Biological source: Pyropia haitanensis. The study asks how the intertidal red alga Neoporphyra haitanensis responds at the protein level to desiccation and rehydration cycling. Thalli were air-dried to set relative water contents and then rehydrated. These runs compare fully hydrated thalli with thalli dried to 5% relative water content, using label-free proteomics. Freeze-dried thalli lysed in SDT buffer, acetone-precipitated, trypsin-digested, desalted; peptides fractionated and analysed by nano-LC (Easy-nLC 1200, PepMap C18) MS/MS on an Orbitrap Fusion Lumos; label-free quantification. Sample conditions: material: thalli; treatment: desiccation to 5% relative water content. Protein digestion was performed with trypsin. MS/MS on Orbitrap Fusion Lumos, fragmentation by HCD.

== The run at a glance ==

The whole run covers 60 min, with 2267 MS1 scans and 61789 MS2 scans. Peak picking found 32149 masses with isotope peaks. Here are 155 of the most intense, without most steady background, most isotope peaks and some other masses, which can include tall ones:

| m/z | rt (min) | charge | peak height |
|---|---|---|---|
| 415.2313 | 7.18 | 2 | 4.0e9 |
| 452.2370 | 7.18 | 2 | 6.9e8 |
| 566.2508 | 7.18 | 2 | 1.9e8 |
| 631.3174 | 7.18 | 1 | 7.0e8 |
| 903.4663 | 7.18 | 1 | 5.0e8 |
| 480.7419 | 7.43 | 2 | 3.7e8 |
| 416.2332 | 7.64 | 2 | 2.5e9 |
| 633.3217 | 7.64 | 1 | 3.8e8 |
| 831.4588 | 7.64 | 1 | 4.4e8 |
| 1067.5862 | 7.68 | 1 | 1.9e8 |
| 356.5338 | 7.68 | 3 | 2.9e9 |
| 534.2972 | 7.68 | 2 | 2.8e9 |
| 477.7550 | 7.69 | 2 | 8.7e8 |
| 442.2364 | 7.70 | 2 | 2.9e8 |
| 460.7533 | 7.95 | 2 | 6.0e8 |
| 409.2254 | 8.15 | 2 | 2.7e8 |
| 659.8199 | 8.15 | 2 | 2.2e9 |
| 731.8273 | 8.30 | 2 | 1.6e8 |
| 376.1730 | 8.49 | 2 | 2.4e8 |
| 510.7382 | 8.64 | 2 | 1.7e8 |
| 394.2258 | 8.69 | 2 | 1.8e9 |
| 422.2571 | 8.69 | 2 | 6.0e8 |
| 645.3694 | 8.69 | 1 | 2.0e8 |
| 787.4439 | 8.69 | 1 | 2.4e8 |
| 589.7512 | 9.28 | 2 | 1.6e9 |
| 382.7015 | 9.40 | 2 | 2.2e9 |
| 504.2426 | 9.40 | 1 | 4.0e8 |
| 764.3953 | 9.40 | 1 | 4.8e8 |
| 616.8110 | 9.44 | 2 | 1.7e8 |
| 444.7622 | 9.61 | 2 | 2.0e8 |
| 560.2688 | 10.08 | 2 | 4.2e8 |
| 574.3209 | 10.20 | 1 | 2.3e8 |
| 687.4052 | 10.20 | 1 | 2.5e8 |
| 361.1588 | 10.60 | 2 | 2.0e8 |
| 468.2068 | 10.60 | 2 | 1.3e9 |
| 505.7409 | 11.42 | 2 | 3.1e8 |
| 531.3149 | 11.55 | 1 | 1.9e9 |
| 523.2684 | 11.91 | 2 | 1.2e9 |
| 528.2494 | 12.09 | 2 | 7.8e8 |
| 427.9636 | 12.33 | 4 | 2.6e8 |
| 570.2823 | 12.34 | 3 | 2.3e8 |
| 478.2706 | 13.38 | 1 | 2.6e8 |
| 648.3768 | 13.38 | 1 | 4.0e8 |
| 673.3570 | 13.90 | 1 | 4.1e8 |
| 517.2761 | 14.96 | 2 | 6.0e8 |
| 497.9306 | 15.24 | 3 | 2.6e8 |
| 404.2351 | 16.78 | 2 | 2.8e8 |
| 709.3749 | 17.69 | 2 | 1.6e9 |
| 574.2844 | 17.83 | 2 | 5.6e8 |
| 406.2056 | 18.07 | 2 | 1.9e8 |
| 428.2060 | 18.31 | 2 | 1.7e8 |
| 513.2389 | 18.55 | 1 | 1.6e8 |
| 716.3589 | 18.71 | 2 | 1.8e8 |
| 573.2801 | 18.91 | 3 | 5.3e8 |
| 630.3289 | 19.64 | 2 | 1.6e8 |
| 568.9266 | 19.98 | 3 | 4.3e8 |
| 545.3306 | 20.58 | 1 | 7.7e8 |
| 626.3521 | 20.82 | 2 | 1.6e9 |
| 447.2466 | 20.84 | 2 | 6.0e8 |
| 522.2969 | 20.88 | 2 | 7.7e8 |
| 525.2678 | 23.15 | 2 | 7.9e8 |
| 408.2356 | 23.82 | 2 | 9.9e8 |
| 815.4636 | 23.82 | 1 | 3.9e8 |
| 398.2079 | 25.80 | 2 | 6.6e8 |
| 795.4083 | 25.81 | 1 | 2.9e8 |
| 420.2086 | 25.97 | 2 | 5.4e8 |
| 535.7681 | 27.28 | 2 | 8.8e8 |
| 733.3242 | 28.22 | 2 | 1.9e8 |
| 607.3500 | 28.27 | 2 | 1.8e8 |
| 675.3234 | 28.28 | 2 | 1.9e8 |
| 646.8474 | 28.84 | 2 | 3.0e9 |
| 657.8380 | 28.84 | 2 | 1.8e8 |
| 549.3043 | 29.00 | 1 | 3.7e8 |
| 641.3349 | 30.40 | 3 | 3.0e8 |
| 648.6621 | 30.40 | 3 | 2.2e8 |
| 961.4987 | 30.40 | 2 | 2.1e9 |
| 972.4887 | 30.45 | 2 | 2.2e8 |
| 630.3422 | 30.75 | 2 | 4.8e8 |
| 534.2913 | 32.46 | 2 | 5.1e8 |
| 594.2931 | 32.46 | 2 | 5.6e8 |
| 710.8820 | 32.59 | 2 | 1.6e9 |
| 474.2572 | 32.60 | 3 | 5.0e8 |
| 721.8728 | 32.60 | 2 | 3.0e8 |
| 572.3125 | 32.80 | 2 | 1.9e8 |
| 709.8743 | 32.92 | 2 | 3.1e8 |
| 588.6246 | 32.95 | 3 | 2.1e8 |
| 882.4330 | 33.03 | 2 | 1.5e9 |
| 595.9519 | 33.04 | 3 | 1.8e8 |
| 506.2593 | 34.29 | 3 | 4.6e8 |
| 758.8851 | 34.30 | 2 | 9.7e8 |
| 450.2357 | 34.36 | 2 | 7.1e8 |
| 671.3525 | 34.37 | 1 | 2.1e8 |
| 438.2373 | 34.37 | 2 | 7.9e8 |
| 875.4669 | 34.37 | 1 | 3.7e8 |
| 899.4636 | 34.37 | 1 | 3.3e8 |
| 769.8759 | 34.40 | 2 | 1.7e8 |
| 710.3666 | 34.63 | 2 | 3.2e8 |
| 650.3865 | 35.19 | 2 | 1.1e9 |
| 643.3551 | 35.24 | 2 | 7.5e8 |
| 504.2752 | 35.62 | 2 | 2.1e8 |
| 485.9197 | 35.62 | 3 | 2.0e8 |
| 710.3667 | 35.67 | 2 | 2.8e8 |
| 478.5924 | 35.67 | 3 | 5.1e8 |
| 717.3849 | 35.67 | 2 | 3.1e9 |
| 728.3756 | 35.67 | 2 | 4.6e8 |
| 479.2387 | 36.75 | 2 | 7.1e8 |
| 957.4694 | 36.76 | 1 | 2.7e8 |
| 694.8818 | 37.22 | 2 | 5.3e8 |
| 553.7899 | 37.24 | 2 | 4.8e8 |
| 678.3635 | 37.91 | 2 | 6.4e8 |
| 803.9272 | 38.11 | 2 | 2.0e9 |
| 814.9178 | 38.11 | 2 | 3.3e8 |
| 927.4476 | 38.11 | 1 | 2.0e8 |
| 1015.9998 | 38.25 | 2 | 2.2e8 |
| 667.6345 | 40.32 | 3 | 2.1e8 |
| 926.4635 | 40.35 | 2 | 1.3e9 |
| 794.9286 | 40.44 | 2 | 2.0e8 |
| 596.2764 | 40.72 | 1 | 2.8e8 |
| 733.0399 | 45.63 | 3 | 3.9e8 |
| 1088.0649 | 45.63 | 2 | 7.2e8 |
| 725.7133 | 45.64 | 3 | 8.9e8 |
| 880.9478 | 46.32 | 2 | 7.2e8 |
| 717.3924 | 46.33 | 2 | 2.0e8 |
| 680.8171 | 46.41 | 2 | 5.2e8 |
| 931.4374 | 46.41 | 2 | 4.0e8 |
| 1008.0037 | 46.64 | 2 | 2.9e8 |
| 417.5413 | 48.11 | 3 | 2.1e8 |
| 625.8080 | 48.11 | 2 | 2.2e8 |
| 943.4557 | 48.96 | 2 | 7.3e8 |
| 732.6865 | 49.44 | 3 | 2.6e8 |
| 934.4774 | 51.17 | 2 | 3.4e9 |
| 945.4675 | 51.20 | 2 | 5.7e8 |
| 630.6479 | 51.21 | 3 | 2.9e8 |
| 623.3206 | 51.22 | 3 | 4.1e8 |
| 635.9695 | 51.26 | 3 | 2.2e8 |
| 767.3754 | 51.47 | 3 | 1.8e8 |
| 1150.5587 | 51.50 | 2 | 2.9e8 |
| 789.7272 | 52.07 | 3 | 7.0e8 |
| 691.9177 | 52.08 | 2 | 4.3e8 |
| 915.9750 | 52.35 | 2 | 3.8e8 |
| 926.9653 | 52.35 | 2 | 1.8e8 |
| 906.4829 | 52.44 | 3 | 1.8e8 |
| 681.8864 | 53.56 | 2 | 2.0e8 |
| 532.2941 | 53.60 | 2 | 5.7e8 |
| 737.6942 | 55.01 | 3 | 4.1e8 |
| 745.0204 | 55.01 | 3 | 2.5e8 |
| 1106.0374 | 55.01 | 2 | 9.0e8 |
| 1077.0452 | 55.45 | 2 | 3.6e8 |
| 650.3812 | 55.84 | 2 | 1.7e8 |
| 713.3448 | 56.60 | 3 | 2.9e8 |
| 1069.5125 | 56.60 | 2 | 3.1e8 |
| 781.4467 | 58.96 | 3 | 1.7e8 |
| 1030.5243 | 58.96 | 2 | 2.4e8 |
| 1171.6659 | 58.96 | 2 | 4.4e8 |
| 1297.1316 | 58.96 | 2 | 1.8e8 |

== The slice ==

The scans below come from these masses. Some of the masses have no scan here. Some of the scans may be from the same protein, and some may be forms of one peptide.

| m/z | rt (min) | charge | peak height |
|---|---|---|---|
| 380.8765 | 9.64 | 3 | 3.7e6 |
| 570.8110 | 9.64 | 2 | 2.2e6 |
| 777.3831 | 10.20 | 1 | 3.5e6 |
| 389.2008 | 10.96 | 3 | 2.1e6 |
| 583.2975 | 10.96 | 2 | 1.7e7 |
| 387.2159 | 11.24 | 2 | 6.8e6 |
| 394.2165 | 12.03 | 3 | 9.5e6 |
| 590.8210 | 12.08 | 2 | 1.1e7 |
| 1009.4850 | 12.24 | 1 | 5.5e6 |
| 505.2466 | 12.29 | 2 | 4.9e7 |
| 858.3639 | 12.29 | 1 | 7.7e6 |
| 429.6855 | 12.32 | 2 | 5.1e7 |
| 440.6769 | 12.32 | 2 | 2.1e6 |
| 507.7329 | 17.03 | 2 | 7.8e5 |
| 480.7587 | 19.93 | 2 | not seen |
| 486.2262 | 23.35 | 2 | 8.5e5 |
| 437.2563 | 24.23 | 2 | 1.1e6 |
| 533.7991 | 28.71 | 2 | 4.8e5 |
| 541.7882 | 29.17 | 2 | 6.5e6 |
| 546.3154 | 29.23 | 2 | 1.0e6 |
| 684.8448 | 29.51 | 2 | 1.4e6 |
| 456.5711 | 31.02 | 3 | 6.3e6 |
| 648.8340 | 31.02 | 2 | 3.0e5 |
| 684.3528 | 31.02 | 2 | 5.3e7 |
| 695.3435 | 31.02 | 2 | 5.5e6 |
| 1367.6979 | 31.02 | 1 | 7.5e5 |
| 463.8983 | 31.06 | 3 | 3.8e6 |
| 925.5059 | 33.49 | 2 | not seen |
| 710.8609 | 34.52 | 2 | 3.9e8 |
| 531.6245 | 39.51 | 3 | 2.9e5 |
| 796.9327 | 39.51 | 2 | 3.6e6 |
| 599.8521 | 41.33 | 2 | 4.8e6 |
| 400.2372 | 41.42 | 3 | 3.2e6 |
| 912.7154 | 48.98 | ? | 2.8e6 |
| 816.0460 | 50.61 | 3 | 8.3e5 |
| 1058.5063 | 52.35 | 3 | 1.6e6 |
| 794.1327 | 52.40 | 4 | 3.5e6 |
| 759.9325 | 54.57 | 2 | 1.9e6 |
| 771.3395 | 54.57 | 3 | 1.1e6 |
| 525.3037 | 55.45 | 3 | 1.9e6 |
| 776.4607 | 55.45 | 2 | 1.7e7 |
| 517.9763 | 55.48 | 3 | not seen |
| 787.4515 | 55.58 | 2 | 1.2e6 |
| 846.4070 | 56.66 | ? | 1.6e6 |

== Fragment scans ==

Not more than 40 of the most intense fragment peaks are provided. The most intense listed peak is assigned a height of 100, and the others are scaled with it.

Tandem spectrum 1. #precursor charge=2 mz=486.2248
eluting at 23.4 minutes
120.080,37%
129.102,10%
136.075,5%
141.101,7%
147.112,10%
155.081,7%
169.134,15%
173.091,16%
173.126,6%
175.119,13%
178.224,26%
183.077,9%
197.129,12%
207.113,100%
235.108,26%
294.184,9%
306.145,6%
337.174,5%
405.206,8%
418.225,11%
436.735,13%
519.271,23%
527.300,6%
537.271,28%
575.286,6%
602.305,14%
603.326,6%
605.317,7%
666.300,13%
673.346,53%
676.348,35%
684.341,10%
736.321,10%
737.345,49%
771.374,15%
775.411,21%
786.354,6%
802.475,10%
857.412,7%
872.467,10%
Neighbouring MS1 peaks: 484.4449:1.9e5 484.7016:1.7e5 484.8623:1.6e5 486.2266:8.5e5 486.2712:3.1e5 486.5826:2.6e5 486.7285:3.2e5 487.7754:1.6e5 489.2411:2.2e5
Peptide matches:
1. SFAM[+15.9949]TGWR, 99%
From: Uncharacterized protein (I4F81_008494, A0ACC3C7D0, Pyropia yezoensis)
Peak assignments:
- 120.080: imm F
- 175.119: y1
- 207.113: a2
- 235.108: b2
- 306.145: b3
- 418.225: y3
- 519.271: y4
- 602.305: y5-CH4SO
- 666.300: y5
- 673.346: y6-CH4SO
- 737.345: y6

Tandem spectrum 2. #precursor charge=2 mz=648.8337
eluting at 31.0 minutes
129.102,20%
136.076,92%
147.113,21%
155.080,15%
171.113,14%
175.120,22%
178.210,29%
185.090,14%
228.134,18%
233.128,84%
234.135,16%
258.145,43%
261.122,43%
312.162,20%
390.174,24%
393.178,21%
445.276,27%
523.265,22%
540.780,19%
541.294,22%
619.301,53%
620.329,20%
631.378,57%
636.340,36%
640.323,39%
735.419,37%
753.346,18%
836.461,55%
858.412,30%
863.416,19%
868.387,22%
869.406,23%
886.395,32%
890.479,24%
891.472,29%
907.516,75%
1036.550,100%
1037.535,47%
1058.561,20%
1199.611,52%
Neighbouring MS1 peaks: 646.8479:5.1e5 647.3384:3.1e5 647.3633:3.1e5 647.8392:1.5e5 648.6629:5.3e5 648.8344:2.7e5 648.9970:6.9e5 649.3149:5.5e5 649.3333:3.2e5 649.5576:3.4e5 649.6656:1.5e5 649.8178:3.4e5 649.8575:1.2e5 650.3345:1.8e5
Peptide matches:
1. PYEATVLYNAR, 99%
From: Uncharacterized protein (I4F81_008550, A0ACC3C7R5, Pyropia yezoensis)
Peak assignments:
- 136.076: imm Y
- 175.120: y1
- 233.128: a2
- 261.122: b2
- 523.265: y4
- 636.340: y5
- 640.323: p-NH3²⁺
- 735.419: y6
- 836.461: y7
- 890.479: y8-NH3
- 907.516: y8
- 1036.550: y9
- 1199.611: y10

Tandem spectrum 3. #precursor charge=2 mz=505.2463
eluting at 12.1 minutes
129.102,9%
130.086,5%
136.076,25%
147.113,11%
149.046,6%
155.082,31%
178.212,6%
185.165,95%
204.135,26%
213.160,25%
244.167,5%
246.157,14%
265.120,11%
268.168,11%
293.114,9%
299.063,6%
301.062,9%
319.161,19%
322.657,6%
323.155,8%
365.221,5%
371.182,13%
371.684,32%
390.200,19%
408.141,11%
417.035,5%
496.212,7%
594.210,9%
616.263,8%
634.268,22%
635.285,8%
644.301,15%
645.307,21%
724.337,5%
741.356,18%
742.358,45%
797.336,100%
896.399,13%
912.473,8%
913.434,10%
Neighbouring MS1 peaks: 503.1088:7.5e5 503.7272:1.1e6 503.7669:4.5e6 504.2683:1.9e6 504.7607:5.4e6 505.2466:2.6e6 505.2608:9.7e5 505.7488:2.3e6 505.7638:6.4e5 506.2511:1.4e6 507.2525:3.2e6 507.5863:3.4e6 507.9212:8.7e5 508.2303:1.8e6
Peptide matches:
1. LVYEDADGK, 99%
From: Uncharacterized protein (I4F81_008550, A0ACC3C7R5, Pyropia yezoensis)
Peak assignments:
- 129.102: y1-H2O
- 130.086: y1-NH3
- 136.076: imm Y
- 147.113: y1
- 185.165: a2
- 204.135: y2
- 213.160: b2
- 265.120: YE-CO internal
- 293.114: YE internal
- 319.161: y3
- 390.200: y4
- 408.141: YED internal
- 616.263: y6-H2O
- 634.268: y6
- 797.336: y7
- 896.399: y8

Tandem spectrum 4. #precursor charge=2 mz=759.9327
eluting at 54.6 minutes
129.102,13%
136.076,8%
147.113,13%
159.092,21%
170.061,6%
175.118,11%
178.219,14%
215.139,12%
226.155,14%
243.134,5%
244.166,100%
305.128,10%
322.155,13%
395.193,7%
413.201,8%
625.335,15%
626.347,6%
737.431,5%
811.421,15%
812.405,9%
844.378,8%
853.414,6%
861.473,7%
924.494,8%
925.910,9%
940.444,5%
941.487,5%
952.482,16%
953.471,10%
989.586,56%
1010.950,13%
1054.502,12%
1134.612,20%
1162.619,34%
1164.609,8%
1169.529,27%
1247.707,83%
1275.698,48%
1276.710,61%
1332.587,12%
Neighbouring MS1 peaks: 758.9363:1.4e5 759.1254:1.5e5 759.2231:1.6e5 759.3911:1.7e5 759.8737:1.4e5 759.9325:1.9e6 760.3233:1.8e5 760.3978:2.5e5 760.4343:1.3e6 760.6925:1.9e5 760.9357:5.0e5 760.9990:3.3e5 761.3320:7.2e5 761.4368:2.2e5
Peptide matches: unassigned

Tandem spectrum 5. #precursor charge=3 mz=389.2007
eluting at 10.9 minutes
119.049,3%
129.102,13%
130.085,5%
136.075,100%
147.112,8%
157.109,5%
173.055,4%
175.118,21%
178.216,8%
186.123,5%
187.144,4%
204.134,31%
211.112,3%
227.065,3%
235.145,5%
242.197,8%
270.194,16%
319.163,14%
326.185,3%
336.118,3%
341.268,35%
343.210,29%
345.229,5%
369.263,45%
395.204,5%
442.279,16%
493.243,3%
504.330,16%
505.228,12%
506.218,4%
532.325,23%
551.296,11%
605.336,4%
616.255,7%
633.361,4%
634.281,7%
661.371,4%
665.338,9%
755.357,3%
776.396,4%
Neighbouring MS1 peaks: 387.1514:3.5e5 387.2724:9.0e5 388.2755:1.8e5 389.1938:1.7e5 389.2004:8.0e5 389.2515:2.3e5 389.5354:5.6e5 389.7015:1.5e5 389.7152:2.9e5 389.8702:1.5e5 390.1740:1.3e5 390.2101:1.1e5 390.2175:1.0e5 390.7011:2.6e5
Compared with scan 3, the neutral mass is about 156.10 Da heavier. The peaks in common include that scan's y1, y2 and y3. Shifted by that mass: that scan's b2 to 369.263 (b3 here).
Peptide matches:
1. RLVYEDADGK, 99%
From: Uncharacterized protein (I4F81_008550, A0ACC3C7R5, Pyropia yezoensis)
Peak assignments:
- 129.102: y1-H2O
- 130.085: y1-NH3
- 136.075: imm Y
- 147.112: y1
- 173.055: DG internal
- 186.123: y2-H2O
- 204.134: y2
- 242.197: a2
- 270.194: b2
- 319.163: y3
- 341.268: a3
- 369.263: b3
- 504.330: a4
- 505.228: y5
- 532.325: b4
- 616.255: y6-H2O
- 661.371: b5
- 776.396: b6

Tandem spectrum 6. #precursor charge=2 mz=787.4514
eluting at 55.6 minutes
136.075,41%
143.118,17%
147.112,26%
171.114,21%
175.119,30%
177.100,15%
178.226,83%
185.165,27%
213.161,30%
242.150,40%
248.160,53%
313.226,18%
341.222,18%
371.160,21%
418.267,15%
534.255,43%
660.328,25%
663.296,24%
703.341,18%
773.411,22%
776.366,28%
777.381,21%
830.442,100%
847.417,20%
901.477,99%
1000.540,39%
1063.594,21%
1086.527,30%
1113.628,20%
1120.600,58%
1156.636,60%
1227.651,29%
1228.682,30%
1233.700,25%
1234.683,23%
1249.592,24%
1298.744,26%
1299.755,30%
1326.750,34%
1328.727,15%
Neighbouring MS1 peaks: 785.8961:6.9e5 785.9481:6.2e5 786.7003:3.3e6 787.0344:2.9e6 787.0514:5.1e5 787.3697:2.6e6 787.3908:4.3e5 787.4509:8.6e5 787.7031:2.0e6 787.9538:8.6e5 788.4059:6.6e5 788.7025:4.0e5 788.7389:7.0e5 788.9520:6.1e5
Peptide matches:
1. LGAVLGPQAIVDAVTK with a sodium ion in place of a proton (+21.982 Da) (unlocalised), 90%
From: Uncharacterized protein (I4F81_008494, A0ACC3C7D0, Pyropia yezoensis)
Peak assignments:
- 143.118: a2
- 147.112: y1
- 171.114: b2
- 242.150: b3
- 248.160: y2
- 313.226: a4
- 341.222: b4
- 418.267: y4
- 1063.594: y10
- 1120.600: y11
- 1156.636: b12
- 1227.651: b13
- 1233.700: y12
- 1298.744: a14
- 1299.755: a14 13C
- 1326.750: b14

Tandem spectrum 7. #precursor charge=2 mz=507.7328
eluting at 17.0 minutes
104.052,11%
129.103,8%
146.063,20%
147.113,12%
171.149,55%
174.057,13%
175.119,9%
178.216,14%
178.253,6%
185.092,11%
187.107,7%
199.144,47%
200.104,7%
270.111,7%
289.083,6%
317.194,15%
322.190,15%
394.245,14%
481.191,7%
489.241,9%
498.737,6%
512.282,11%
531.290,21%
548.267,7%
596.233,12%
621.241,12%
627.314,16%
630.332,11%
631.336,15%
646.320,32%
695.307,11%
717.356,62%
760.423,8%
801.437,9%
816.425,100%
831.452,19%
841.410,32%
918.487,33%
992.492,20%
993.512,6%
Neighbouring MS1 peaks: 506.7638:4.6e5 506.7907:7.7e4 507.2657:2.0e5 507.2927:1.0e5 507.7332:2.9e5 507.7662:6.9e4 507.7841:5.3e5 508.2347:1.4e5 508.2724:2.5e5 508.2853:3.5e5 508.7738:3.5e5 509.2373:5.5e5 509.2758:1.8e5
Peptide matches:
1. [+42.0106]-MDVDHEVK, 99%
From: Uncharacterized protein (I4F81_000011, A0ACC3BI03, Pyropia yezoensis)
Peak assignments:
- 104.052: imm M
- 129.103: y1-H2O
- 146.063: a1
- 147.113: y1
- 174.057: b1
- 289.083: b2
- 512.282: y4
- 627.314: y5
- 841.410: y7

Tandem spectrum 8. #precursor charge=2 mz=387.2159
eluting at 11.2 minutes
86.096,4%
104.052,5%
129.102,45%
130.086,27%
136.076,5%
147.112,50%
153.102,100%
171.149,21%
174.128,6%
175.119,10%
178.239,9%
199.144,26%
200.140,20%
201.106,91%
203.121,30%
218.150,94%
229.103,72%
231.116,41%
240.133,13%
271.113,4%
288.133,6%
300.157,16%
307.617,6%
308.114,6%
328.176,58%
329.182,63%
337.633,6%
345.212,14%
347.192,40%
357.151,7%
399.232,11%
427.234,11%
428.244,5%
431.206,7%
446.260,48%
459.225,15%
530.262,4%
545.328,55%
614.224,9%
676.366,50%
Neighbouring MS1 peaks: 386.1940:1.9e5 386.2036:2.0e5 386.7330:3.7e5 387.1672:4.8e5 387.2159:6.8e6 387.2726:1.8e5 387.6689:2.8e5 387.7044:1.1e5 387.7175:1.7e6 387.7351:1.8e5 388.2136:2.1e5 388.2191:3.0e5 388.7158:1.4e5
Peptide matches:
1. PMVVEAK, 99%
From: Uncharacterized protein (I4F81_002856, A0ACC3BQU8, Pyropia yezoensis)
Peak assignments:
- 104.052: imm M
- 129.102: y1-H2O
- 130.086: y1-NH3
- 147.112: y1
- 171.149: VV-CO internal
- 199.144: VV internal
- 200.140: y2-H2O
- 201.106: a2
- 203.121: MV-CO internal
- 218.150: y2
- 229.103: b2
- 231.116: MV internal
- 300.157: VEA internal
- 329.182: y3-H2O
- 347.192: y3
- 427.234: b4
- 446.260: y4
- 459.225: MVVE internal
- 545.328: y5
- 676.366: y6

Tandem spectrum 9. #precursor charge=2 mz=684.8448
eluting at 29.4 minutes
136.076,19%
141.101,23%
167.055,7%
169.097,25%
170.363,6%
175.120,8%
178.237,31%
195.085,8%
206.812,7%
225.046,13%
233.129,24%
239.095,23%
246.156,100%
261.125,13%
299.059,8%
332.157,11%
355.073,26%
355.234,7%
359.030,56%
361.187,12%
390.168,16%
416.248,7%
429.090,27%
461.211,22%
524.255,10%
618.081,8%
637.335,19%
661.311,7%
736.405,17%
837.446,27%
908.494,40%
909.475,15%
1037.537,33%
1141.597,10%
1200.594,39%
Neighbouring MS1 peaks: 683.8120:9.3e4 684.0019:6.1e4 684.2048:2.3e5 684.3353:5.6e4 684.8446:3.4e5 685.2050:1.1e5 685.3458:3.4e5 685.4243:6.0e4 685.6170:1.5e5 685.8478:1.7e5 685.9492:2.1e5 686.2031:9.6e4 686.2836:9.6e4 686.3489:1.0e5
Peptide matches:
1. APYEATVLYN[+0.9840]AR, 99%
From: Uncharacterized protein (I4F81_008550, A0ACC3C7R5, Pyropia yezoensis)
Peak assignments:
- 136.076: imm Y
- 141.101: a2
- 169.097: b2
- 175.120: y1
- 233.129: PY-CO internal
- 246.156: y2
- 261.125: PY internal
- 332.157: b3
- 361.187: y3
- 390.168: PYE internal
- 461.211: b4
- 524.255: y4
- 637.335: y5
- 736.405: y6
- 837.446: y7
- 908.494: y8
- 1037.537: y9
- 1200.594: y10

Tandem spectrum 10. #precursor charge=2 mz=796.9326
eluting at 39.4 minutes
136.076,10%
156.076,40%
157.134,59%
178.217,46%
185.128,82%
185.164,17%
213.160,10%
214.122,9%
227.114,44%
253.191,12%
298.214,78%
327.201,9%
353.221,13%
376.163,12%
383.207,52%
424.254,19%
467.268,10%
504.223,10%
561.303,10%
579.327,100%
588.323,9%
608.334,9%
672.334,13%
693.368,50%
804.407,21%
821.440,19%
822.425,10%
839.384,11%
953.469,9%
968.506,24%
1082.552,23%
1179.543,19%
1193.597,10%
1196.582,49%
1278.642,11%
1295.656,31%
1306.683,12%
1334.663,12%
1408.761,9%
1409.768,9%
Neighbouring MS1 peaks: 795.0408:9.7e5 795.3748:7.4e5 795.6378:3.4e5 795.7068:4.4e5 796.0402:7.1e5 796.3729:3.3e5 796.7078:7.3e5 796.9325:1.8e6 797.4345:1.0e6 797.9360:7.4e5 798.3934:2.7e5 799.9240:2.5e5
Peptide matches:
1. AIIVNNFQNPVGVAH, 99%
From: Uncharacterized protein (I4F81_008494, A0ACC3C7D0, Pyropia yezoensis)
Peak assignments:
- 156.076: y1
- 157.134: a2
- 185.128: b2
- 185.164: IV-CO internal
- 213.160: IV internal
- 214.122: VN internal
- 227.114: y2
- 298.214: b3
- 327.201: IVN internal
- 353.221: PVGV internal
- 376.163: NNF internal
- 383.207: y4
- 424.254: PVGVA internal
- 504.223: NNFQ internal
- 579.327: y6
- 608.334: b6-NH3
- 693.368: y7
- 804.407: y8-NH3
- 821.440: y8
- 968.506: y9
- 1082.552: y10
- 1179.543: y11-NH3
- 1196.582: y11
- 1278.642: y12-NH3
- 1295.656: y12
- 1408.761: y13
- 1409.768: y13 13C

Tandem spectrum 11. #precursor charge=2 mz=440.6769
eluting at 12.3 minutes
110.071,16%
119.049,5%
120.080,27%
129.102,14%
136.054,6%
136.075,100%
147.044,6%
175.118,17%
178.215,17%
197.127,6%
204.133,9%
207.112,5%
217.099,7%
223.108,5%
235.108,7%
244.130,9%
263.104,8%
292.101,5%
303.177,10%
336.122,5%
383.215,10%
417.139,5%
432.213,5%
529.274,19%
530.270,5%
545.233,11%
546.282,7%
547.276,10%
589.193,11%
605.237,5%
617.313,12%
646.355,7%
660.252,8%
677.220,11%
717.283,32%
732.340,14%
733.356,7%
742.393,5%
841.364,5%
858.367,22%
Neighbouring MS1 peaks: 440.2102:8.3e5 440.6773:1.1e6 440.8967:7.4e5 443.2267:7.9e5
Peptide matches:
1. YGDFGDGK and a sodium ion in place of a proton (+21.982 Da), position not fixed by the fragments, 90%
From: Uncharacterized protein (I4F81_008550, A0ACC3C7R5, Pyropia yezoensis)
Peak assignments:
- 120.080: imm F
- 129.102: y1-H2O
- 136.075: imm Y
- 204.133: y2
- 235.108: DF-CO internal
- 263.104: DF internal
- 336.122: b3
- 545.233: y5
- 660.252: y6
- 677.220: b6
- 717.283: y7

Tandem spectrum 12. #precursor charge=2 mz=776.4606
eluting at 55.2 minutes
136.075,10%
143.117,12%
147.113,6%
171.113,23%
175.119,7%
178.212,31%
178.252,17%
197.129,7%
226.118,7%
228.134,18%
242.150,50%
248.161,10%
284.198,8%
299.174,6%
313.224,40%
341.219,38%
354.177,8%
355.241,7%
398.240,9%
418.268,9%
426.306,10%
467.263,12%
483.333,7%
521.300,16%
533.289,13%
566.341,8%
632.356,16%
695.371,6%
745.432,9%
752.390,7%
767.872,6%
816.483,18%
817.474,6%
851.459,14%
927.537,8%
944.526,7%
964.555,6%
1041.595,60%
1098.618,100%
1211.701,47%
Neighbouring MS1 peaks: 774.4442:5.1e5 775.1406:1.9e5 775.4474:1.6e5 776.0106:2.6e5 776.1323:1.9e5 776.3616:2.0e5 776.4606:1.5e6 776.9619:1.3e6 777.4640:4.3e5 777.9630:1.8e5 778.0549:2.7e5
Compared with scan 6, this peptide measures about 21.98 Da lighter. Recurring here: scan 6's b2, b3, b4, y1, y2 and y4. Shifted by that mass: scan 6's y10 to 1041.595, y11 to 1098.618, y12 to 1211.701.
Peptide matches:
1. LGAVLGPQAIVDAVTK, 99%
From: Uncharacterized protein (I4F81_008494, A0ACC3C7D0, Pyropia yezoensis)
Peak assignments:
- 143.117: a2
- 147.113: y1
- 171.113: b2
- 226.118: PQ internal
- 228.134: GAV internal
- 242.150: b3
- 248.161: y2
- 284.198: AVL internal
- 313.224: a4
- 341.219: b4
- 354.177: GPQA internal
- 418.268: y4
- 521.300: y10²⁺
- 533.289: y5
- 632.356: y6
- 816.483: y8
- 1041.595: y10
- 1098.618: y11
- 1211.701: y12

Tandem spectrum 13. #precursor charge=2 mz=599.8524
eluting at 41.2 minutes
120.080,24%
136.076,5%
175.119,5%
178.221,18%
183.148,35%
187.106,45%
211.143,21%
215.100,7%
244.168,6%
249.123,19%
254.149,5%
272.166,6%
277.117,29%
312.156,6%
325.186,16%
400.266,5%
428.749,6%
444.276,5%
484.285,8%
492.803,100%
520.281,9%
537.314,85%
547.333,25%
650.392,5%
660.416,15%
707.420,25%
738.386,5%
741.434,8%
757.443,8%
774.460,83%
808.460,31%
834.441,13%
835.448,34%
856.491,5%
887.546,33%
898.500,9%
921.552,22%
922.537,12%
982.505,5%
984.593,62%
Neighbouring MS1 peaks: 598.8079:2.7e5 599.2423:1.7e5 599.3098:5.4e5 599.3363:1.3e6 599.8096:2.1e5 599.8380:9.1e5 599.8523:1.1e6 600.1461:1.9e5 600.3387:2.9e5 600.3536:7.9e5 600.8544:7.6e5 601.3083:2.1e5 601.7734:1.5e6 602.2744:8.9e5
Peptide matches:
1. DVPLNLFRPK, 99%
From: Uncharacterized protein (I4F81_008550, A0ACC3C7R5, Pyropia yezoensis)
Peak assignments:
- 120.080: imm F
- 183.148: PL-CO internal
- 187.106: a2
- 211.143: PL internal
- 215.100: b2
- 244.168: y2
- 312.156: b3
- 325.186: PLN internal
- 400.266: y3
- 444.276: y7²⁺
- 484.285: y8-NH3²⁺
- 492.803: y8²⁺
- 547.333: y4
- 660.416: y5
- 774.460: y6
- 887.546: y7
- 984.593: y8

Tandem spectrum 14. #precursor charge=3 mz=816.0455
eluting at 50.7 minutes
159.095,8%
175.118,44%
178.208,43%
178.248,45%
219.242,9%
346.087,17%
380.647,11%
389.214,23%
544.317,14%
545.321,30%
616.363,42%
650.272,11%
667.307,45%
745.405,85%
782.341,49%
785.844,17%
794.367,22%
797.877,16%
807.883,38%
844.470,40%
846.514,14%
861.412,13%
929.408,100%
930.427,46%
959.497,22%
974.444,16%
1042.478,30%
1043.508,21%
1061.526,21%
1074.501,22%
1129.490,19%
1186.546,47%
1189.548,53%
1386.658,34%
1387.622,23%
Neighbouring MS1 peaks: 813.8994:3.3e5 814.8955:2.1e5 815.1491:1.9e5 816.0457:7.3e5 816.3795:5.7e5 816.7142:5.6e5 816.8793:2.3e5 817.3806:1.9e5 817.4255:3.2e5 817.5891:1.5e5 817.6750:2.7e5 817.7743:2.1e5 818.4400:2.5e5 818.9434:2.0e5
Peptide matches:
1. RVAAFAEVDDDAGSLFDYDVDR, 99%
From: Uncharacterized protein (I4F81_001160, A0ACC3BKR5, Pyropia yezoensis)
Peak assignments:
- 175.118: y1
- 346.087: DDD internal
- 389.214: y3
- 545.321: b5
- 616.363: b6
- 650.272: y5-NH3
- 667.307: y5
- 745.405: b7
- 782.341: y6
- 844.470: b8
- 929.408: y7
- 959.497: b9
- 1042.478: y8
- 1074.501: b10
- 1186.546: y10
- 1189.548: b11
- 1387.622: b14-NH3

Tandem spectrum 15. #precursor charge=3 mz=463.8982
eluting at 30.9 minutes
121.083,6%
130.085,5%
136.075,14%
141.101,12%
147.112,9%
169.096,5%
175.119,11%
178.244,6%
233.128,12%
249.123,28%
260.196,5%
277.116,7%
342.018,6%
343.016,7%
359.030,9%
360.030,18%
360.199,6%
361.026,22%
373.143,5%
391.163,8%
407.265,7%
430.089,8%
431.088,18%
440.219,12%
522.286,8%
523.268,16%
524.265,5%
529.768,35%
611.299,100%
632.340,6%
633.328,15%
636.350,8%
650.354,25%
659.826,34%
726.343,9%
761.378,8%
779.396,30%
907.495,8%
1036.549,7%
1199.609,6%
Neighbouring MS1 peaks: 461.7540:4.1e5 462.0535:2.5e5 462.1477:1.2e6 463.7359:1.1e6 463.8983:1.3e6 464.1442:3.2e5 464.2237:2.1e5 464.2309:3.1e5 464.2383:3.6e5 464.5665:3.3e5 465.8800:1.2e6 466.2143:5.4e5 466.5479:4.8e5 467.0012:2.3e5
Against scan 2, this peptide measures about 93.02 Da heavier. The peaks in common include scan 2's y1, y4, y5 and y8.
Peptide matches:
1. APYEATVLYNAR + a sodium ion in place of a proton (+21.982 Da) (site open), 90%
From: Uncharacterized protein (I4F81_008550, A0ACC3C7R5, Pyropia yezoensis)
Peak assignments:
- 136.075: imm Y
- 141.101: a2
- 169.096: b2
- 175.119: y1
- 360.199: y3
- 440.219: y11³⁺
- 523.268: y4
- 529.768: y9²⁺
- 611.299: y10²⁺
- 636.350: y5
- 659.826: y11²⁺
- 907.495: y8

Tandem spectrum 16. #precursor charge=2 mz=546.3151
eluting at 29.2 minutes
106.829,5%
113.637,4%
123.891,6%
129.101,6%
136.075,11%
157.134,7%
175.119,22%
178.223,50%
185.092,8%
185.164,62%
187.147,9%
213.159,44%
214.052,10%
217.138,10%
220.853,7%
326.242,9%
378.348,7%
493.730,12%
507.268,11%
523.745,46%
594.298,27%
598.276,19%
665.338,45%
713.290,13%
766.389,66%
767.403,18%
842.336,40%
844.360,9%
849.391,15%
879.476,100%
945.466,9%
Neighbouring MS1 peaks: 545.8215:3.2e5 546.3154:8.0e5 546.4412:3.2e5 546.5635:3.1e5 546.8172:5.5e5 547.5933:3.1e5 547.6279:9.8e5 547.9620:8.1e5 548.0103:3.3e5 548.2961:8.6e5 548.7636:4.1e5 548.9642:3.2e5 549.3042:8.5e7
Peptide matches:
1. VILTASGGAFR, 99%
From: Uncharacterized protein (I4F81_002033, A0ACC3BPK8, Pyropia yezoensis)
Peak assignments:
- 175.119: y1
- 185.164: a2
- 213.159: b2
- 326.242: b3
- 507.268: y5
- 594.298: y6
- 665.338: y7
- 766.389: y8
- 879.476: y9

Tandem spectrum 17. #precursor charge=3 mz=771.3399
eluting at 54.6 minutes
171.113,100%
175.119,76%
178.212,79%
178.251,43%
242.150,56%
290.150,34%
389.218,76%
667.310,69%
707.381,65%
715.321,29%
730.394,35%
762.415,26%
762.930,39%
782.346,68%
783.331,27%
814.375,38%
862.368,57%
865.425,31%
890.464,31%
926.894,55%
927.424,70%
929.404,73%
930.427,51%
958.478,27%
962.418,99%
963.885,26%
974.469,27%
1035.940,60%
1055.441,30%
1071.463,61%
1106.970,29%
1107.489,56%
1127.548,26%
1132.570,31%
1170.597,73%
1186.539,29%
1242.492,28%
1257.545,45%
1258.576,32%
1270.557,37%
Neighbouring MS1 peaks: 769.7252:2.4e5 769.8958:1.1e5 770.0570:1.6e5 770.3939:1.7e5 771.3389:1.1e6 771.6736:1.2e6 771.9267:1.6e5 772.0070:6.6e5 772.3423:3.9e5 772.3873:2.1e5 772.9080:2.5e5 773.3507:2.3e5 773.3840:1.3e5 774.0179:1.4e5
Against scan 14, this peptide measures about 134.12 Da lighter. Shared peaks include that scan's y1, y5, y6, y7 and y10. Shifted by that mass: that scan's b11 to 1055.441 (b10 here).
Peptide matches:
1. VAAFAEVDDDAGSLFDYDVDR and a sodium ion in place of a proton (+21.982 Da), position not fixed by the fragments, 90%
From: Uncharacterized protein (I4F81_001160, A0ACC3BKR5, Pyropia yezoensis)
Peak assignments:
- 171.113: b2
- 175.119: y1
- 242.150: b3
- 290.150: y2
- 389.218: b4
- 667.310: y5
- 782.346: y6
- 862.368: y15²⁺
- 926.894: y16²⁺
- 929.404: y7
- 962.418: y17²⁺
- 1035.940: y18²⁺
- 1055.441: b10
- 1071.463: y19²⁺
- 1106.970: y20²⁺
- 1186.539: y10

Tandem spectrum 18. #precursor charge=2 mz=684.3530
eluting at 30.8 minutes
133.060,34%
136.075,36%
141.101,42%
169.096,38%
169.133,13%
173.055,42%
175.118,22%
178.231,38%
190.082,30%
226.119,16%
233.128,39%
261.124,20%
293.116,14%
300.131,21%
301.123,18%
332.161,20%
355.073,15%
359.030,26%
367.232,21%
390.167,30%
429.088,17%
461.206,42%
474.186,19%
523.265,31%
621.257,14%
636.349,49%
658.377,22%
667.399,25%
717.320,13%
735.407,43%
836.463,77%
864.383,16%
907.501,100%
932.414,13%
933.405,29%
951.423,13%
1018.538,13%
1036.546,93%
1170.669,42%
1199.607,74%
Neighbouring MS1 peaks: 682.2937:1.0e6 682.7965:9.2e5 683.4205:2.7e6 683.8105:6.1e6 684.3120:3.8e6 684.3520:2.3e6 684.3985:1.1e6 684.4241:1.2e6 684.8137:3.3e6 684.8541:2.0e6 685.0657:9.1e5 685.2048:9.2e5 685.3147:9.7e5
Against scan 9, the neutral mass is about 0.98 Da lighter. The peaks in common include scan 9's b2, b3, b4 and y1. Shifted by that mass: that scan's y4 to 523.265, y5 to 636.349, y6 to 735.407, y7 to 836.463, y8 to 907.501.
Peptide matches:
1. APYEATVLYNAR, 99%
From: Uncharacterized protein (I4F81_008550, A0ACC3C7R5, Pyropia yezoensis)
Peak assignments:
- 136.075: imm Y
- 141.101: a2
- 169.096: b2
- 175.118: y1
- 233.128: PY-CO internal
- 261.124: PY internal
- 293.116: YE internal
- 332.161: b3
- 390.167: PYE internal
- 461.206: b4
- 523.265: y4
- 636.349: y5
- 735.407: y6
- 836.463: y7
- 907.501: y8
- 1018.538: y9-H2O
- 1036.546: y9
- 1199.607: y10

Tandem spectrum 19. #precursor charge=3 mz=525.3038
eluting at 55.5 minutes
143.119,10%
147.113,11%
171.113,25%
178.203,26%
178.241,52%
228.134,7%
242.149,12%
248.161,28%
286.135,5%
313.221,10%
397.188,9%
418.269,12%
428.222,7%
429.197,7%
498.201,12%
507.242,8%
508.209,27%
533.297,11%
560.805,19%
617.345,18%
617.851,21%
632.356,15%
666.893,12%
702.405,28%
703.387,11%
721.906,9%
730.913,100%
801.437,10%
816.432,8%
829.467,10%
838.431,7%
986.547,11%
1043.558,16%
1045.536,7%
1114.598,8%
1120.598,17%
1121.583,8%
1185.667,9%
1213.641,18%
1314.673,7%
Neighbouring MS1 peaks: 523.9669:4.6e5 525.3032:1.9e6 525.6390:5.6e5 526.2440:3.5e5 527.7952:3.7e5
The same neutral mass and time as scan 6, whose b2, b3, y2, y4 and y11 are here too. So it is probably the same peptide, though this scan can't settle it alone.
Peptide matches: no confident match

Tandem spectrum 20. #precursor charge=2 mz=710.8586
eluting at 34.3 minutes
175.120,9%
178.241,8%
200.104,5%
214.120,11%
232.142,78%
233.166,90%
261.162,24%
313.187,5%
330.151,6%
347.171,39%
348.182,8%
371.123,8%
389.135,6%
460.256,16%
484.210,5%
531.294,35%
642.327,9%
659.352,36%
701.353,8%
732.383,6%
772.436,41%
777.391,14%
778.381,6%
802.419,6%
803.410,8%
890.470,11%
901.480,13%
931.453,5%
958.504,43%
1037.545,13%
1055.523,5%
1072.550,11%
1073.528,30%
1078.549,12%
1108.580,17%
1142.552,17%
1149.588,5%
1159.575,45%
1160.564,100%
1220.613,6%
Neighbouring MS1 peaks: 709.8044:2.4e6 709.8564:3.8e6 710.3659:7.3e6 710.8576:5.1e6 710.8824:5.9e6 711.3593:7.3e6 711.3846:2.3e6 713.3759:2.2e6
Peptide matches:
1. QAAAMSLESARER isolated at M+1, 60%
From: Uncharacterized protein (I4F81_002132, A0ACC3BP04, Pyropia yezoensis), if the peptide is right
Peak assignments:
- 175.120: y1
- 200.104: b2
- 460.256: y3
- 531.294: y4
- 701.353: p-H2O²⁺
- 1078.549: y9
- 1149.588: y10
- 1220.613: y11

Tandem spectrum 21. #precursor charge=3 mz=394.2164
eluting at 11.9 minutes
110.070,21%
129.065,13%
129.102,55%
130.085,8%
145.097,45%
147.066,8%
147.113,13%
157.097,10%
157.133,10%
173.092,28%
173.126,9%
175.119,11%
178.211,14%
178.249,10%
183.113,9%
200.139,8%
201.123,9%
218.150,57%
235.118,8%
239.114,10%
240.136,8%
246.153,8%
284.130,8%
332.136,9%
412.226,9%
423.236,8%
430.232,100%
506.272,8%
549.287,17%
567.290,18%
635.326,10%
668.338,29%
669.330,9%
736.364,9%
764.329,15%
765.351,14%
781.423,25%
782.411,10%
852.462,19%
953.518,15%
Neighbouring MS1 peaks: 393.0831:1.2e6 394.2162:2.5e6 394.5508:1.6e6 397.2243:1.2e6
Peptide matches:
1. AGVTALTHPDAK, 99%
From: Uncharacterized protein (I4F81_008494, A0ACC3C7D0, Pyropia yezoensis)
Peak assignments:
- 110.070: imm H
- 129.065: b2
- 129.102: y1-H2O
- 130.085: y1-NH3
- 145.097: TA-CO internal
- 147.113: y1
- 157.097: GV internal
- 173.092: TA internal
- 200.139: a3
- 201.123: y2-NH3
- 218.150: y2
- 235.118: HP internal
- 239.114: TH internal
- 412.226: y4-H2O
- 423.236: ALTH internal
- 430.232: y4
- 549.287: y5-H2O
- 567.290: y5
- 668.338: y6
- 781.423: y7
- 852.462: y8
- 953.518: y9

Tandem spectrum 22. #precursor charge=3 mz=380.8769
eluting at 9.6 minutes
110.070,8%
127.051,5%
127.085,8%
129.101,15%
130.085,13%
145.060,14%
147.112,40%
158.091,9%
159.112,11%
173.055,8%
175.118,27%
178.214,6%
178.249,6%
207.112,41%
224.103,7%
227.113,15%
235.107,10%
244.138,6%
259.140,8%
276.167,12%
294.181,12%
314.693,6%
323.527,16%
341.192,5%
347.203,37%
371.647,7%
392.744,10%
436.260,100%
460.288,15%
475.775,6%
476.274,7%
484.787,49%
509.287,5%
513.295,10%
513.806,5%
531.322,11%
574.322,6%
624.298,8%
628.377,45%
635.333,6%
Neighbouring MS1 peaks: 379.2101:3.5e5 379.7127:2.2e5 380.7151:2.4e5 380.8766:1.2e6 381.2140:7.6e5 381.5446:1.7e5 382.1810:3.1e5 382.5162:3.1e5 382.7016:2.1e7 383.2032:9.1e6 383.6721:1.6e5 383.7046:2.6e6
Peptide matches:
1. DGPSRPALATR, 99%
From: Uncharacterized protein (I4F81_008494, A0ACC3C7D0, Pyropia yezoensis)
Peak assignments:
- 145.060: a2
- 158.091: y1-NH3
- 173.055: b2
- 175.118: y1
- 244.138: SR internal
- 259.140: y2-NH3
- 276.167: y2
- 314.693: y6²⁺
- 323.527: y9³⁺
- 341.192: PSR internal
- 347.203: y3
- 392.744: y7²⁺
- 436.260: y8²⁺
- 460.288: y4
- 475.775: y9-H2O²⁺
- 476.274: y9-NH3²⁺
- 484.787: y9²⁺
- 513.295: y10²⁺
- 531.322: y5
- 628.377: y6

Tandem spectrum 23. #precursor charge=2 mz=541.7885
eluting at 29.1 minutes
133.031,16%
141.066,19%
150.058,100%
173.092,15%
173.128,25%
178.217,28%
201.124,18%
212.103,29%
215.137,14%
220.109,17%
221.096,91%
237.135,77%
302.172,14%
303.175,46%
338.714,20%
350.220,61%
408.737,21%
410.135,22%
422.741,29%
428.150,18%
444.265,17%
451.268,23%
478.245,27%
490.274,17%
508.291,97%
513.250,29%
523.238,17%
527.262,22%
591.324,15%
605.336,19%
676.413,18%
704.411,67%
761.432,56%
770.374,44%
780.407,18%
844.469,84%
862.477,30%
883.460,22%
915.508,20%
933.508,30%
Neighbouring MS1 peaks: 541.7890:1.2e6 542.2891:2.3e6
Peptide matches:
1. VHITGPVGTAM, 99%
From: Uncharacterized protein (I4F81_008550, A0ACC3C7R5, Pyropia yezoensis)
Peak assignments:
- 150.058: y1
- 173.092: TA internal
- 215.137: IT internal
- 221.096: y2
- 237.135: b2
- 303.175: b6²⁺
- 350.220: b3
- 422.741: b9-H2O²⁺
- 451.268: b4
- 490.274: b5-H2O
- 508.291: b5
- 605.336: b6
- 676.413: a7
- 704.411: b7
- 761.432: b8
- 844.469: b9-H2O
- 862.477: b9
- 915.508: b10-H2O
- 933.508: b10

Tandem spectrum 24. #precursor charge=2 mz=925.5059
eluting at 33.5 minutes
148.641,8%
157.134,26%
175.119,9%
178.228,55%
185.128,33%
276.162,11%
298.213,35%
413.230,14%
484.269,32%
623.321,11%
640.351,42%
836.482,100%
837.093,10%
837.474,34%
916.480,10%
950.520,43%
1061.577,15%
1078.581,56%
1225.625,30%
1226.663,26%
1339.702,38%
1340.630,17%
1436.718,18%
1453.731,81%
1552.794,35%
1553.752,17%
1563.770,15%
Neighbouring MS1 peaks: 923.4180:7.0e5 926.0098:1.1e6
Against scan 10, this peptide measures about 257.15 Da heavier. Recurring here: scan 10's b2 and b3. Moved by the same mass: that scan's y1 to 413.230 (y3 here), y2 to 484.269 (y4 here), y4 to 640.351 (y6 here), y6 to 836.482 (y8 here), y7 to 950.520 (y9 here).
Peptide matches:
1. AIIVNNFQNPVGVAHTR, 99%
From: Uncharacterized protein (I4F81_008494, A0ACC3C7D0, Pyropia yezoensis)
Peak assignments:
- 157.134: a2
- 175.119: y1
- 185.128: b2
- 276.162: y2
- 298.213: b3
- 413.230: y3
- 484.269: y4
- 623.321: y6-NH3
- 640.351: y6
- 836.482: y8
- 950.520: y9
- 1078.581: y10
- 1225.625: y11
- 1339.702: y12
- 1436.718: y13-NH3
- 1453.731: y13
- 1552.794: y14

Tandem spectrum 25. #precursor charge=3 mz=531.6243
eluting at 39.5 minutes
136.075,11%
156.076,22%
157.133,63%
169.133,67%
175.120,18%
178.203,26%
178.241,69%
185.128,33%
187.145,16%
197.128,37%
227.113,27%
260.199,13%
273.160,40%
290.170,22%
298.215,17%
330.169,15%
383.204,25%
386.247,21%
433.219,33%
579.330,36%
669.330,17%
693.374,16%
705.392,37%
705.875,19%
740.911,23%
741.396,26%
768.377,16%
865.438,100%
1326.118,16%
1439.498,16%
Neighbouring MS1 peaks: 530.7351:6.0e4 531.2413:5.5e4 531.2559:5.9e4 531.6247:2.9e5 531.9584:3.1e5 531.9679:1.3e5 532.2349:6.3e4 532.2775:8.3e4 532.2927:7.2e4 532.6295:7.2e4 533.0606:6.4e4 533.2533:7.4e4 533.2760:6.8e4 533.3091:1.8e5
Same neutral mass as scan 10, in a different charge state and at about the same time. Shared peaks include scan 10's b2, b3, y1, y2, y4, y6 and y7.
Peptide matches:
1. AIIVNNFQNPVGVAH, 99%
From: Uncharacterized protein (I4F81_008494, A0ACC3C7D0, Pyropia yezoensis)
Peak assignments:
- 156.076: y1
- 157.133: a2
- 185.128: b2
- 227.113: y2
- 290.170: y6²⁺
- 298.215: b3
- 383.204: y4
- 579.330: y6
- 693.374: y7

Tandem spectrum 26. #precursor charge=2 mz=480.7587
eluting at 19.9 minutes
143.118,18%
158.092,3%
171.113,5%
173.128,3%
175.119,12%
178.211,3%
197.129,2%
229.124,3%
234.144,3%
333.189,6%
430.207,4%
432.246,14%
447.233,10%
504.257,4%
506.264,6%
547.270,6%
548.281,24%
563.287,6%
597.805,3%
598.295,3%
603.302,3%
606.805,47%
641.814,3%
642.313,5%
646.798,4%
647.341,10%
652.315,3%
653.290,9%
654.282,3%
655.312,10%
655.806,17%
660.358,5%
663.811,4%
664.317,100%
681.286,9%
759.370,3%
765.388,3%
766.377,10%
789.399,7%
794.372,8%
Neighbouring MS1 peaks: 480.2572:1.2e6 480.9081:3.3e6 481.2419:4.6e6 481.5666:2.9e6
Peptide matches:
1. GLEIDPTSK isolated at M+1, 90%
From: Uncharacterized protein (I4F81_002196, A0ACC3BPD6, Pyropia yezoensis)
Peak assignments:
- 143.118: a2
- 171.113: b2
- 234.144: y2
- 432.246: y4
- 547.270: y5
- 660.358: y6
- 789.399: y7

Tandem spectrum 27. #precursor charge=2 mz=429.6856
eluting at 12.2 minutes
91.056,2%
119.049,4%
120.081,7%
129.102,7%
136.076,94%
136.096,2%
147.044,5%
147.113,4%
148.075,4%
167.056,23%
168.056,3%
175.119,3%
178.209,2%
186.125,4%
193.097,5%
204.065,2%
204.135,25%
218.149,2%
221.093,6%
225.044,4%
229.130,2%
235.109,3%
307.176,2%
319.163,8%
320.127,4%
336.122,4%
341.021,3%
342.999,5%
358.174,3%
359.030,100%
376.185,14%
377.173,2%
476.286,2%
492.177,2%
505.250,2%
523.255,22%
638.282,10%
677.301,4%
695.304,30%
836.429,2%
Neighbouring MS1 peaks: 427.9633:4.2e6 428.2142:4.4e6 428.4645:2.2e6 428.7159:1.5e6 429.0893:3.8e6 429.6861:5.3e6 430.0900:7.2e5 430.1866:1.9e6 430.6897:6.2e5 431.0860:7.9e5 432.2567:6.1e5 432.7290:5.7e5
Compared with scan 11, the neutral mass is about 21.98 Da lighter. Recurring here: scan 11's b3 and y2. Moved by the same mass: that scan's y5 to 523.255, y6 to 638.282, y7 to 695.304.
Peptide matches:
1. YGDFGDGK, 99%
From: Uncharacterized protein (I4F81_008550, A0ACC3C7R5, Pyropia yezoensis)
Peak assignments:
- 120.081: imm F
- 129.102: y1-H2O
- 136.076: imm Y
- 147.113: y1
- 186.125: y2-H2O
- 193.097: a2
- 204.135: y2
- 221.093: b2
- 319.163: y3
- 320.127: GDF internal
- 336.122: b3
- 358.174: y4-H2O
- 376.185: y4
- 523.255: y5
- 638.282: y6
- 695.304: y7

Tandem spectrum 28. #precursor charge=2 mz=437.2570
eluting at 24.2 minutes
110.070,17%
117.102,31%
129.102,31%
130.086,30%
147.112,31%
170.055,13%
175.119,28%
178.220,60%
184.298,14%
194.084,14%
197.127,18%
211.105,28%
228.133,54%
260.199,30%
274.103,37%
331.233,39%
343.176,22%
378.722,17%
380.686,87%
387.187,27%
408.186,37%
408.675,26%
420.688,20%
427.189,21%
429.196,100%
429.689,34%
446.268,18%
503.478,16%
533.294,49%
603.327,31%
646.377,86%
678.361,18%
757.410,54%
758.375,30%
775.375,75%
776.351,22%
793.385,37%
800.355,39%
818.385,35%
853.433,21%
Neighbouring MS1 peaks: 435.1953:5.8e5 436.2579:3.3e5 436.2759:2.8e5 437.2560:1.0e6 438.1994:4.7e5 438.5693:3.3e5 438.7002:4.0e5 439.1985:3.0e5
Peptide matches:
1. VQLSDALK, 98%
From: Uncharacterized protein (I4F81_002033, A0ACC3BPK8, Pyropia yezoensis)
Peak assignments:
- 129.102: y1-H2O
- 130.086: y1-NH3
- 147.112: y1
- 211.105: b2-NH3
- 228.133: b2
- 260.199: y2
- 274.103: SDA internal
- 331.233: y3
- 378.722: y7-H2O²⁺
- 387.187: LSDA internal
- 446.268: y4
- 533.294: y5
- 646.377: y6
- 757.410: y7-NH3

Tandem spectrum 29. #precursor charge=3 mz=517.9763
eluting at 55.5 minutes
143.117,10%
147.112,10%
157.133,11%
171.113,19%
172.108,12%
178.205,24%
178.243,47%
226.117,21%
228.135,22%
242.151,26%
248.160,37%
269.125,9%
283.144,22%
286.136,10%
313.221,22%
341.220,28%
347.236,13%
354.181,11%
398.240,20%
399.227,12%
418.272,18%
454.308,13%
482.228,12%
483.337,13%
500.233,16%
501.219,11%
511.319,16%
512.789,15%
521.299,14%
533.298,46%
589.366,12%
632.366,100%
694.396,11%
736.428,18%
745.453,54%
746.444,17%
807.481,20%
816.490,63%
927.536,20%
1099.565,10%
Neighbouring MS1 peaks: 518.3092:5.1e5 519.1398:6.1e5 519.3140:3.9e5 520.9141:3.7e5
Same neutral mass as scan 12, in a different charge state and at about the same time. Recurring here: scan 12's b4, y1, y2, y4, y5, y6, y8 and y10²⁺.
Peptide matches:
1. LGAVLGPQAIVDAVTK, 99%
From: Uncharacterized protein (I4F81_008494, A0ACC3C7D0, Pyropia yezoensis)
Peak assignments:
- 143.117: a2
- 147.112: y1
- 171.113: b2
- 228.135: GAV internal
- 242.151: b3
- 248.160: y2
- 283.144: GPQ internal
- 341.220: b4
- 347.236: y3
- 354.181: GPQA internal
- 399.227: AIVD internal
- 418.272: y4
- 454.308: b5
- 511.319: b6
- 512.789: y10-NH3²⁺
- 521.299: y10²⁺
- 533.298: y5
- 632.366: y6
- 736.428: b8
- 745.453: y7
- 807.481: b9
- 816.490: y8
- 927.536: y9-NH3

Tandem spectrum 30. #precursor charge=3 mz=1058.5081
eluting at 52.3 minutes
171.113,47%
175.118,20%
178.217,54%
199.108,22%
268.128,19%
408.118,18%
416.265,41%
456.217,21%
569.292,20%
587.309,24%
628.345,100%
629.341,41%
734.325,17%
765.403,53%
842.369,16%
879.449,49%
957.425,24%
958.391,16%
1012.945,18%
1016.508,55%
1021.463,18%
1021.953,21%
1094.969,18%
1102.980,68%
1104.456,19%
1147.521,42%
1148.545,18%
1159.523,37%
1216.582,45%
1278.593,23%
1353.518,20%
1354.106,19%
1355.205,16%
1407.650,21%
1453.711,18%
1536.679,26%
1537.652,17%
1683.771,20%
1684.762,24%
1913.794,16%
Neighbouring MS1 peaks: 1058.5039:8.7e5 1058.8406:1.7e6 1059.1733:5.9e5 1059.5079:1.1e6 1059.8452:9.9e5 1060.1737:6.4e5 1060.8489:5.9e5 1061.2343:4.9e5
Peptide matches:
1. LGVPTSSTLLYQTEFEEMMHNHPDQLR, 99%
From: Uncharacterized protein (I4F81_008550, A0ACC3C7R5, Pyropia yezoensis)
Peak assignments:
- 171.113: b2
- 175.118: y1
- 199.108: PT internal
- 416.265: y3
- 587.309: PTSSTL internal
- 628.345: y5
- 765.403: y6
- 842.369: y13²⁺
- 879.449: y7
- 957.425: y15²⁺
- 1012.945: y16-NH3²⁺
- 1016.508: y8
- 1021.463: y16²⁺
- 1102.980: y17²⁺
- 1159.523: y18²⁺
- 1278.593: y10
- 1407.650: y11
- 1536.679: y12
- 1683.771: y13
- 1684.762: y13 13C

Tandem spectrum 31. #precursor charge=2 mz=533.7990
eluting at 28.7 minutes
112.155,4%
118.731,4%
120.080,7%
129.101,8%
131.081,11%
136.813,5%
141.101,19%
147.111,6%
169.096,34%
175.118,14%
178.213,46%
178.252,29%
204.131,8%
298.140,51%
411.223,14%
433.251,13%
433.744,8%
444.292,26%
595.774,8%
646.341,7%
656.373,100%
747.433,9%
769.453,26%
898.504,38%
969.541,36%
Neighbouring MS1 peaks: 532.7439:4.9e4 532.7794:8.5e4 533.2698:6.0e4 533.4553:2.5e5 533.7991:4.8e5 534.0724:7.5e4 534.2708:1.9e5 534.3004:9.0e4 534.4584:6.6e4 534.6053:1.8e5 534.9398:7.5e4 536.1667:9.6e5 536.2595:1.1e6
Peptide matches:
1. VS[-18.0106]ELPDVAVR, 85%
From: Uncharacterized protein (I4F81_012084, A0ACC3CH69, Pyropia yezoensis)
Peak assignments:
- 141.101: a2
- 169.096: b2
- 175.118: y1
- 298.140: b3
- 411.223: b4
- 444.292: y4
- 656.373: y6
- 769.453: y7
- 898.504: y8

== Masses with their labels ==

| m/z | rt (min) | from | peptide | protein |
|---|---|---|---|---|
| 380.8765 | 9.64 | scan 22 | DGPSRPALATR | Uncharacterized protein (A0ACC3C7D0) |
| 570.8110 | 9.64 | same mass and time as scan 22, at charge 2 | DGPSRPALATR | Uncharacterized protein (A0ACC3C7D0) |
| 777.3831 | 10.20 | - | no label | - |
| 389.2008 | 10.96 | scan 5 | RLVYEDADGK | Uncharacterized protein (A0ACC3C7R5) |
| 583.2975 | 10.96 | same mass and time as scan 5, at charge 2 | RLVYEDADGK | Uncharacterized protein (A0ACC3C7R5) |
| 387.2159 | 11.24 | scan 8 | PMVVEAK | Uncharacterized protein (A0ACC3BQU8) |
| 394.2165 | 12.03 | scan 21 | AGVTALTHPDAK | Uncharacterized protein (A0ACC3C7D0) |
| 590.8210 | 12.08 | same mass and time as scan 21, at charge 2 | AGVTALTHPDAK | Uncharacterized protein (A0ACC3C7D0) |
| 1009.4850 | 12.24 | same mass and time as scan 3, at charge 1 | LVYEDADGK | Uncharacterized protein (A0ACC3C7R5) |
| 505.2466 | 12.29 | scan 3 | LVYEDADGK | Uncharacterized protein (A0ACC3C7R5) |
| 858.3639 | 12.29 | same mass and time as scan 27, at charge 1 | YGDFGDGK | Uncharacterized protein (A0ACC3C7R5) |
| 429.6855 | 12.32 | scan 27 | YGDFGDGK | Uncharacterized protein (A0ACC3C7R5) |
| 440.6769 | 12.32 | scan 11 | YGDFGDGK + a sodium ion in place of a proton (+21.982 Da) (site open) | Uncharacterized protein (A0ACC3C7R5) |
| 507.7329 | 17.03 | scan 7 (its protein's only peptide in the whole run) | [+42.0106]-MDVDHEVK | Uncharacterized protein (A0ACC3BI03) (rests on one peptide) |
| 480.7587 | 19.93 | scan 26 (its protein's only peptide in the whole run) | GLEIDPTSK isolated at M+1 | Uncharacterized protein (A0ACC3BPD6) (rests on one peptide) |
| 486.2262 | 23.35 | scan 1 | SFAM[+15.9949]TGWR | Uncharacterized protein (A0ACC3C7D0) |
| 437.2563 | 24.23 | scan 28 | VQLSDALK | Uncharacterized protein (A0ACC3BPK8) |
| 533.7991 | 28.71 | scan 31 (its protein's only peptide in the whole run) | VS[-18.0106]ELPDVAVR | Uncharacterized protein (A0ACC3CH69) (rests on one peptide) |
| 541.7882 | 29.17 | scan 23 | VHITGPVGTAM | Uncharacterized protein (A0ACC3C7R5) |
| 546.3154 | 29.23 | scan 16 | VILTASGGAFR | Uncharacterized protein (A0ACC3BPK8) |
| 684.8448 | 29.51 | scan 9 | APYEATVLYN[+0.9840]AR | Uncharacterized protein (A0ACC3C7R5) |
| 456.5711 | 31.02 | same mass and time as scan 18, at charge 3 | APYEATVLYNAR | Uncharacterized protein (A0ACC3C7R5) |
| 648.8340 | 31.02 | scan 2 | PYEATVLYNAR | Uncharacterized protein (A0ACC3C7R5) |
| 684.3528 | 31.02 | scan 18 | APYEATVLYNAR | Uncharacterized protein (A0ACC3C7R5) |
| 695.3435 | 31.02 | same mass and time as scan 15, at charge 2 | APYEATVLYNAR with a sodium ion in place of a proton (+21.982 Da); the site is not settled | Uncharacterized protein (A0ACC3C7R5) |
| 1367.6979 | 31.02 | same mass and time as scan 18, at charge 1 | APYEATVLYNAR | Uncharacterized protein (A0ACC3C7R5) |
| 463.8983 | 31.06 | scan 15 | APYEATVLYNAR plus a sodium ion in place of a proton (+21.982 Da), site not determined | Uncharacterized protein (A0ACC3C7R5) |
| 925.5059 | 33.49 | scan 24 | AIIVNNFQNPVGVAHTR | Uncharacterized protein (A0ACC3C7D0) |
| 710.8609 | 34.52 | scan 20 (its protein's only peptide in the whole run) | QAAAMSLESARER isolated at M+1 (uncertain) | Uncharacterized protein (A0ACC3BP04), if the peptide is right (rests on one peptide) |
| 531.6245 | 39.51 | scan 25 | AIIVNNFQNPVGVAH | Uncharacterized protein (A0ACC3C7D0) |
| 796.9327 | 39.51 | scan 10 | AIIVNNFQNPVGVAH | Uncharacterized protein (A0ACC3C7D0) |
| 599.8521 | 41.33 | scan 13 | DVPLNLFRPK | Uncharacterized protein (A0ACC3C7R5) |
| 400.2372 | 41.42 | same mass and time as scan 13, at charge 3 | DVPLNLFRPK | Uncharacterized protein (A0ACC3C7R5) |
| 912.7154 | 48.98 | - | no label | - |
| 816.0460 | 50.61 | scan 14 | RVAAFAEVDDDAGSLFDYDVDR | Uncharacterized protein (A0ACC3BKR5) |
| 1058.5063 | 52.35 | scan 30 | LGVPTSSTLLYQTEFEEMMHNHPDQLR | Uncharacterized protein (A0ACC3C7R5) |
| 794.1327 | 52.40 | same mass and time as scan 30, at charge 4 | LGVPTSSTLLYQTEFEEMMHNHPDQLR | Uncharacterized protein (A0ACC3C7R5) |
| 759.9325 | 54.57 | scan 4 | no label | - |
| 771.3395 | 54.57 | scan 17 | VAAFAEVDDDAGSLFDYDVDR + a sodium ion in place of a proton (+21.982 Da) (site open) | Uncharacterized protein (A0ACC3BKR5) |
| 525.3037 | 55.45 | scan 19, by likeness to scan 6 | LGAVLGPQAIVDAVTK and a sodium ion in place of a proton (+21.982 Da), position not fixed by the fragments | Uncharacterized protein (A0ACC3C7D0) |
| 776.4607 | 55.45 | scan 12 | LGAVLGPQAIVDAVTK | Uncharacterized protein (A0ACC3C7D0) |
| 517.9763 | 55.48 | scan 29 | LGAVLGPQAIVDAVTK | Uncharacterized protein (A0ACC3C7D0) |
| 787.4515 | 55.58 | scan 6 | LGAVLGPQAIVDAVTK with a sodium ion in place of a proton (+21.982 Da) (unlocalised) | Uncharacterized protein (A0ACC3C7D0) |
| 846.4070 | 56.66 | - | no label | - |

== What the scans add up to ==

- Scans 1, 6, 10, 12, 21, 22, 24, 25 and 29: 6 peptides of Uncharacterized protein (I4F81_008494, A0ACC3C7D0, Pyropia yezoensis). These scans cover residues 13-23, 184-200, 258-281 and 297-308 of its 423 residues.
- Scans 2, 3, 5, 9, 11, 13, 15, 18, 23, 27 and 30: 8 peptides of Uncharacterized protein (I4F81_008550, A0ACC3C7R5, Pyropia yezoensis). These scans cover residues 59-80, 135-142, 150-159, 178-188 and 235-261 of its 348 residues.
- Scans 14 and 17: 2 peptides of Uncharacterized protein (I4F81_001160, A0ACC3BKR5, Pyropia yezoensis). These scans cover residues 68-89 of its 141 residues.
- Scans 16 and 28: 2 peptides of Uncharacterized protein (I4F81_002033, A0ACC3BPK8, Pyropia yezoensis). These scans cover residues 288-298 and 308-315 of its 509 residues.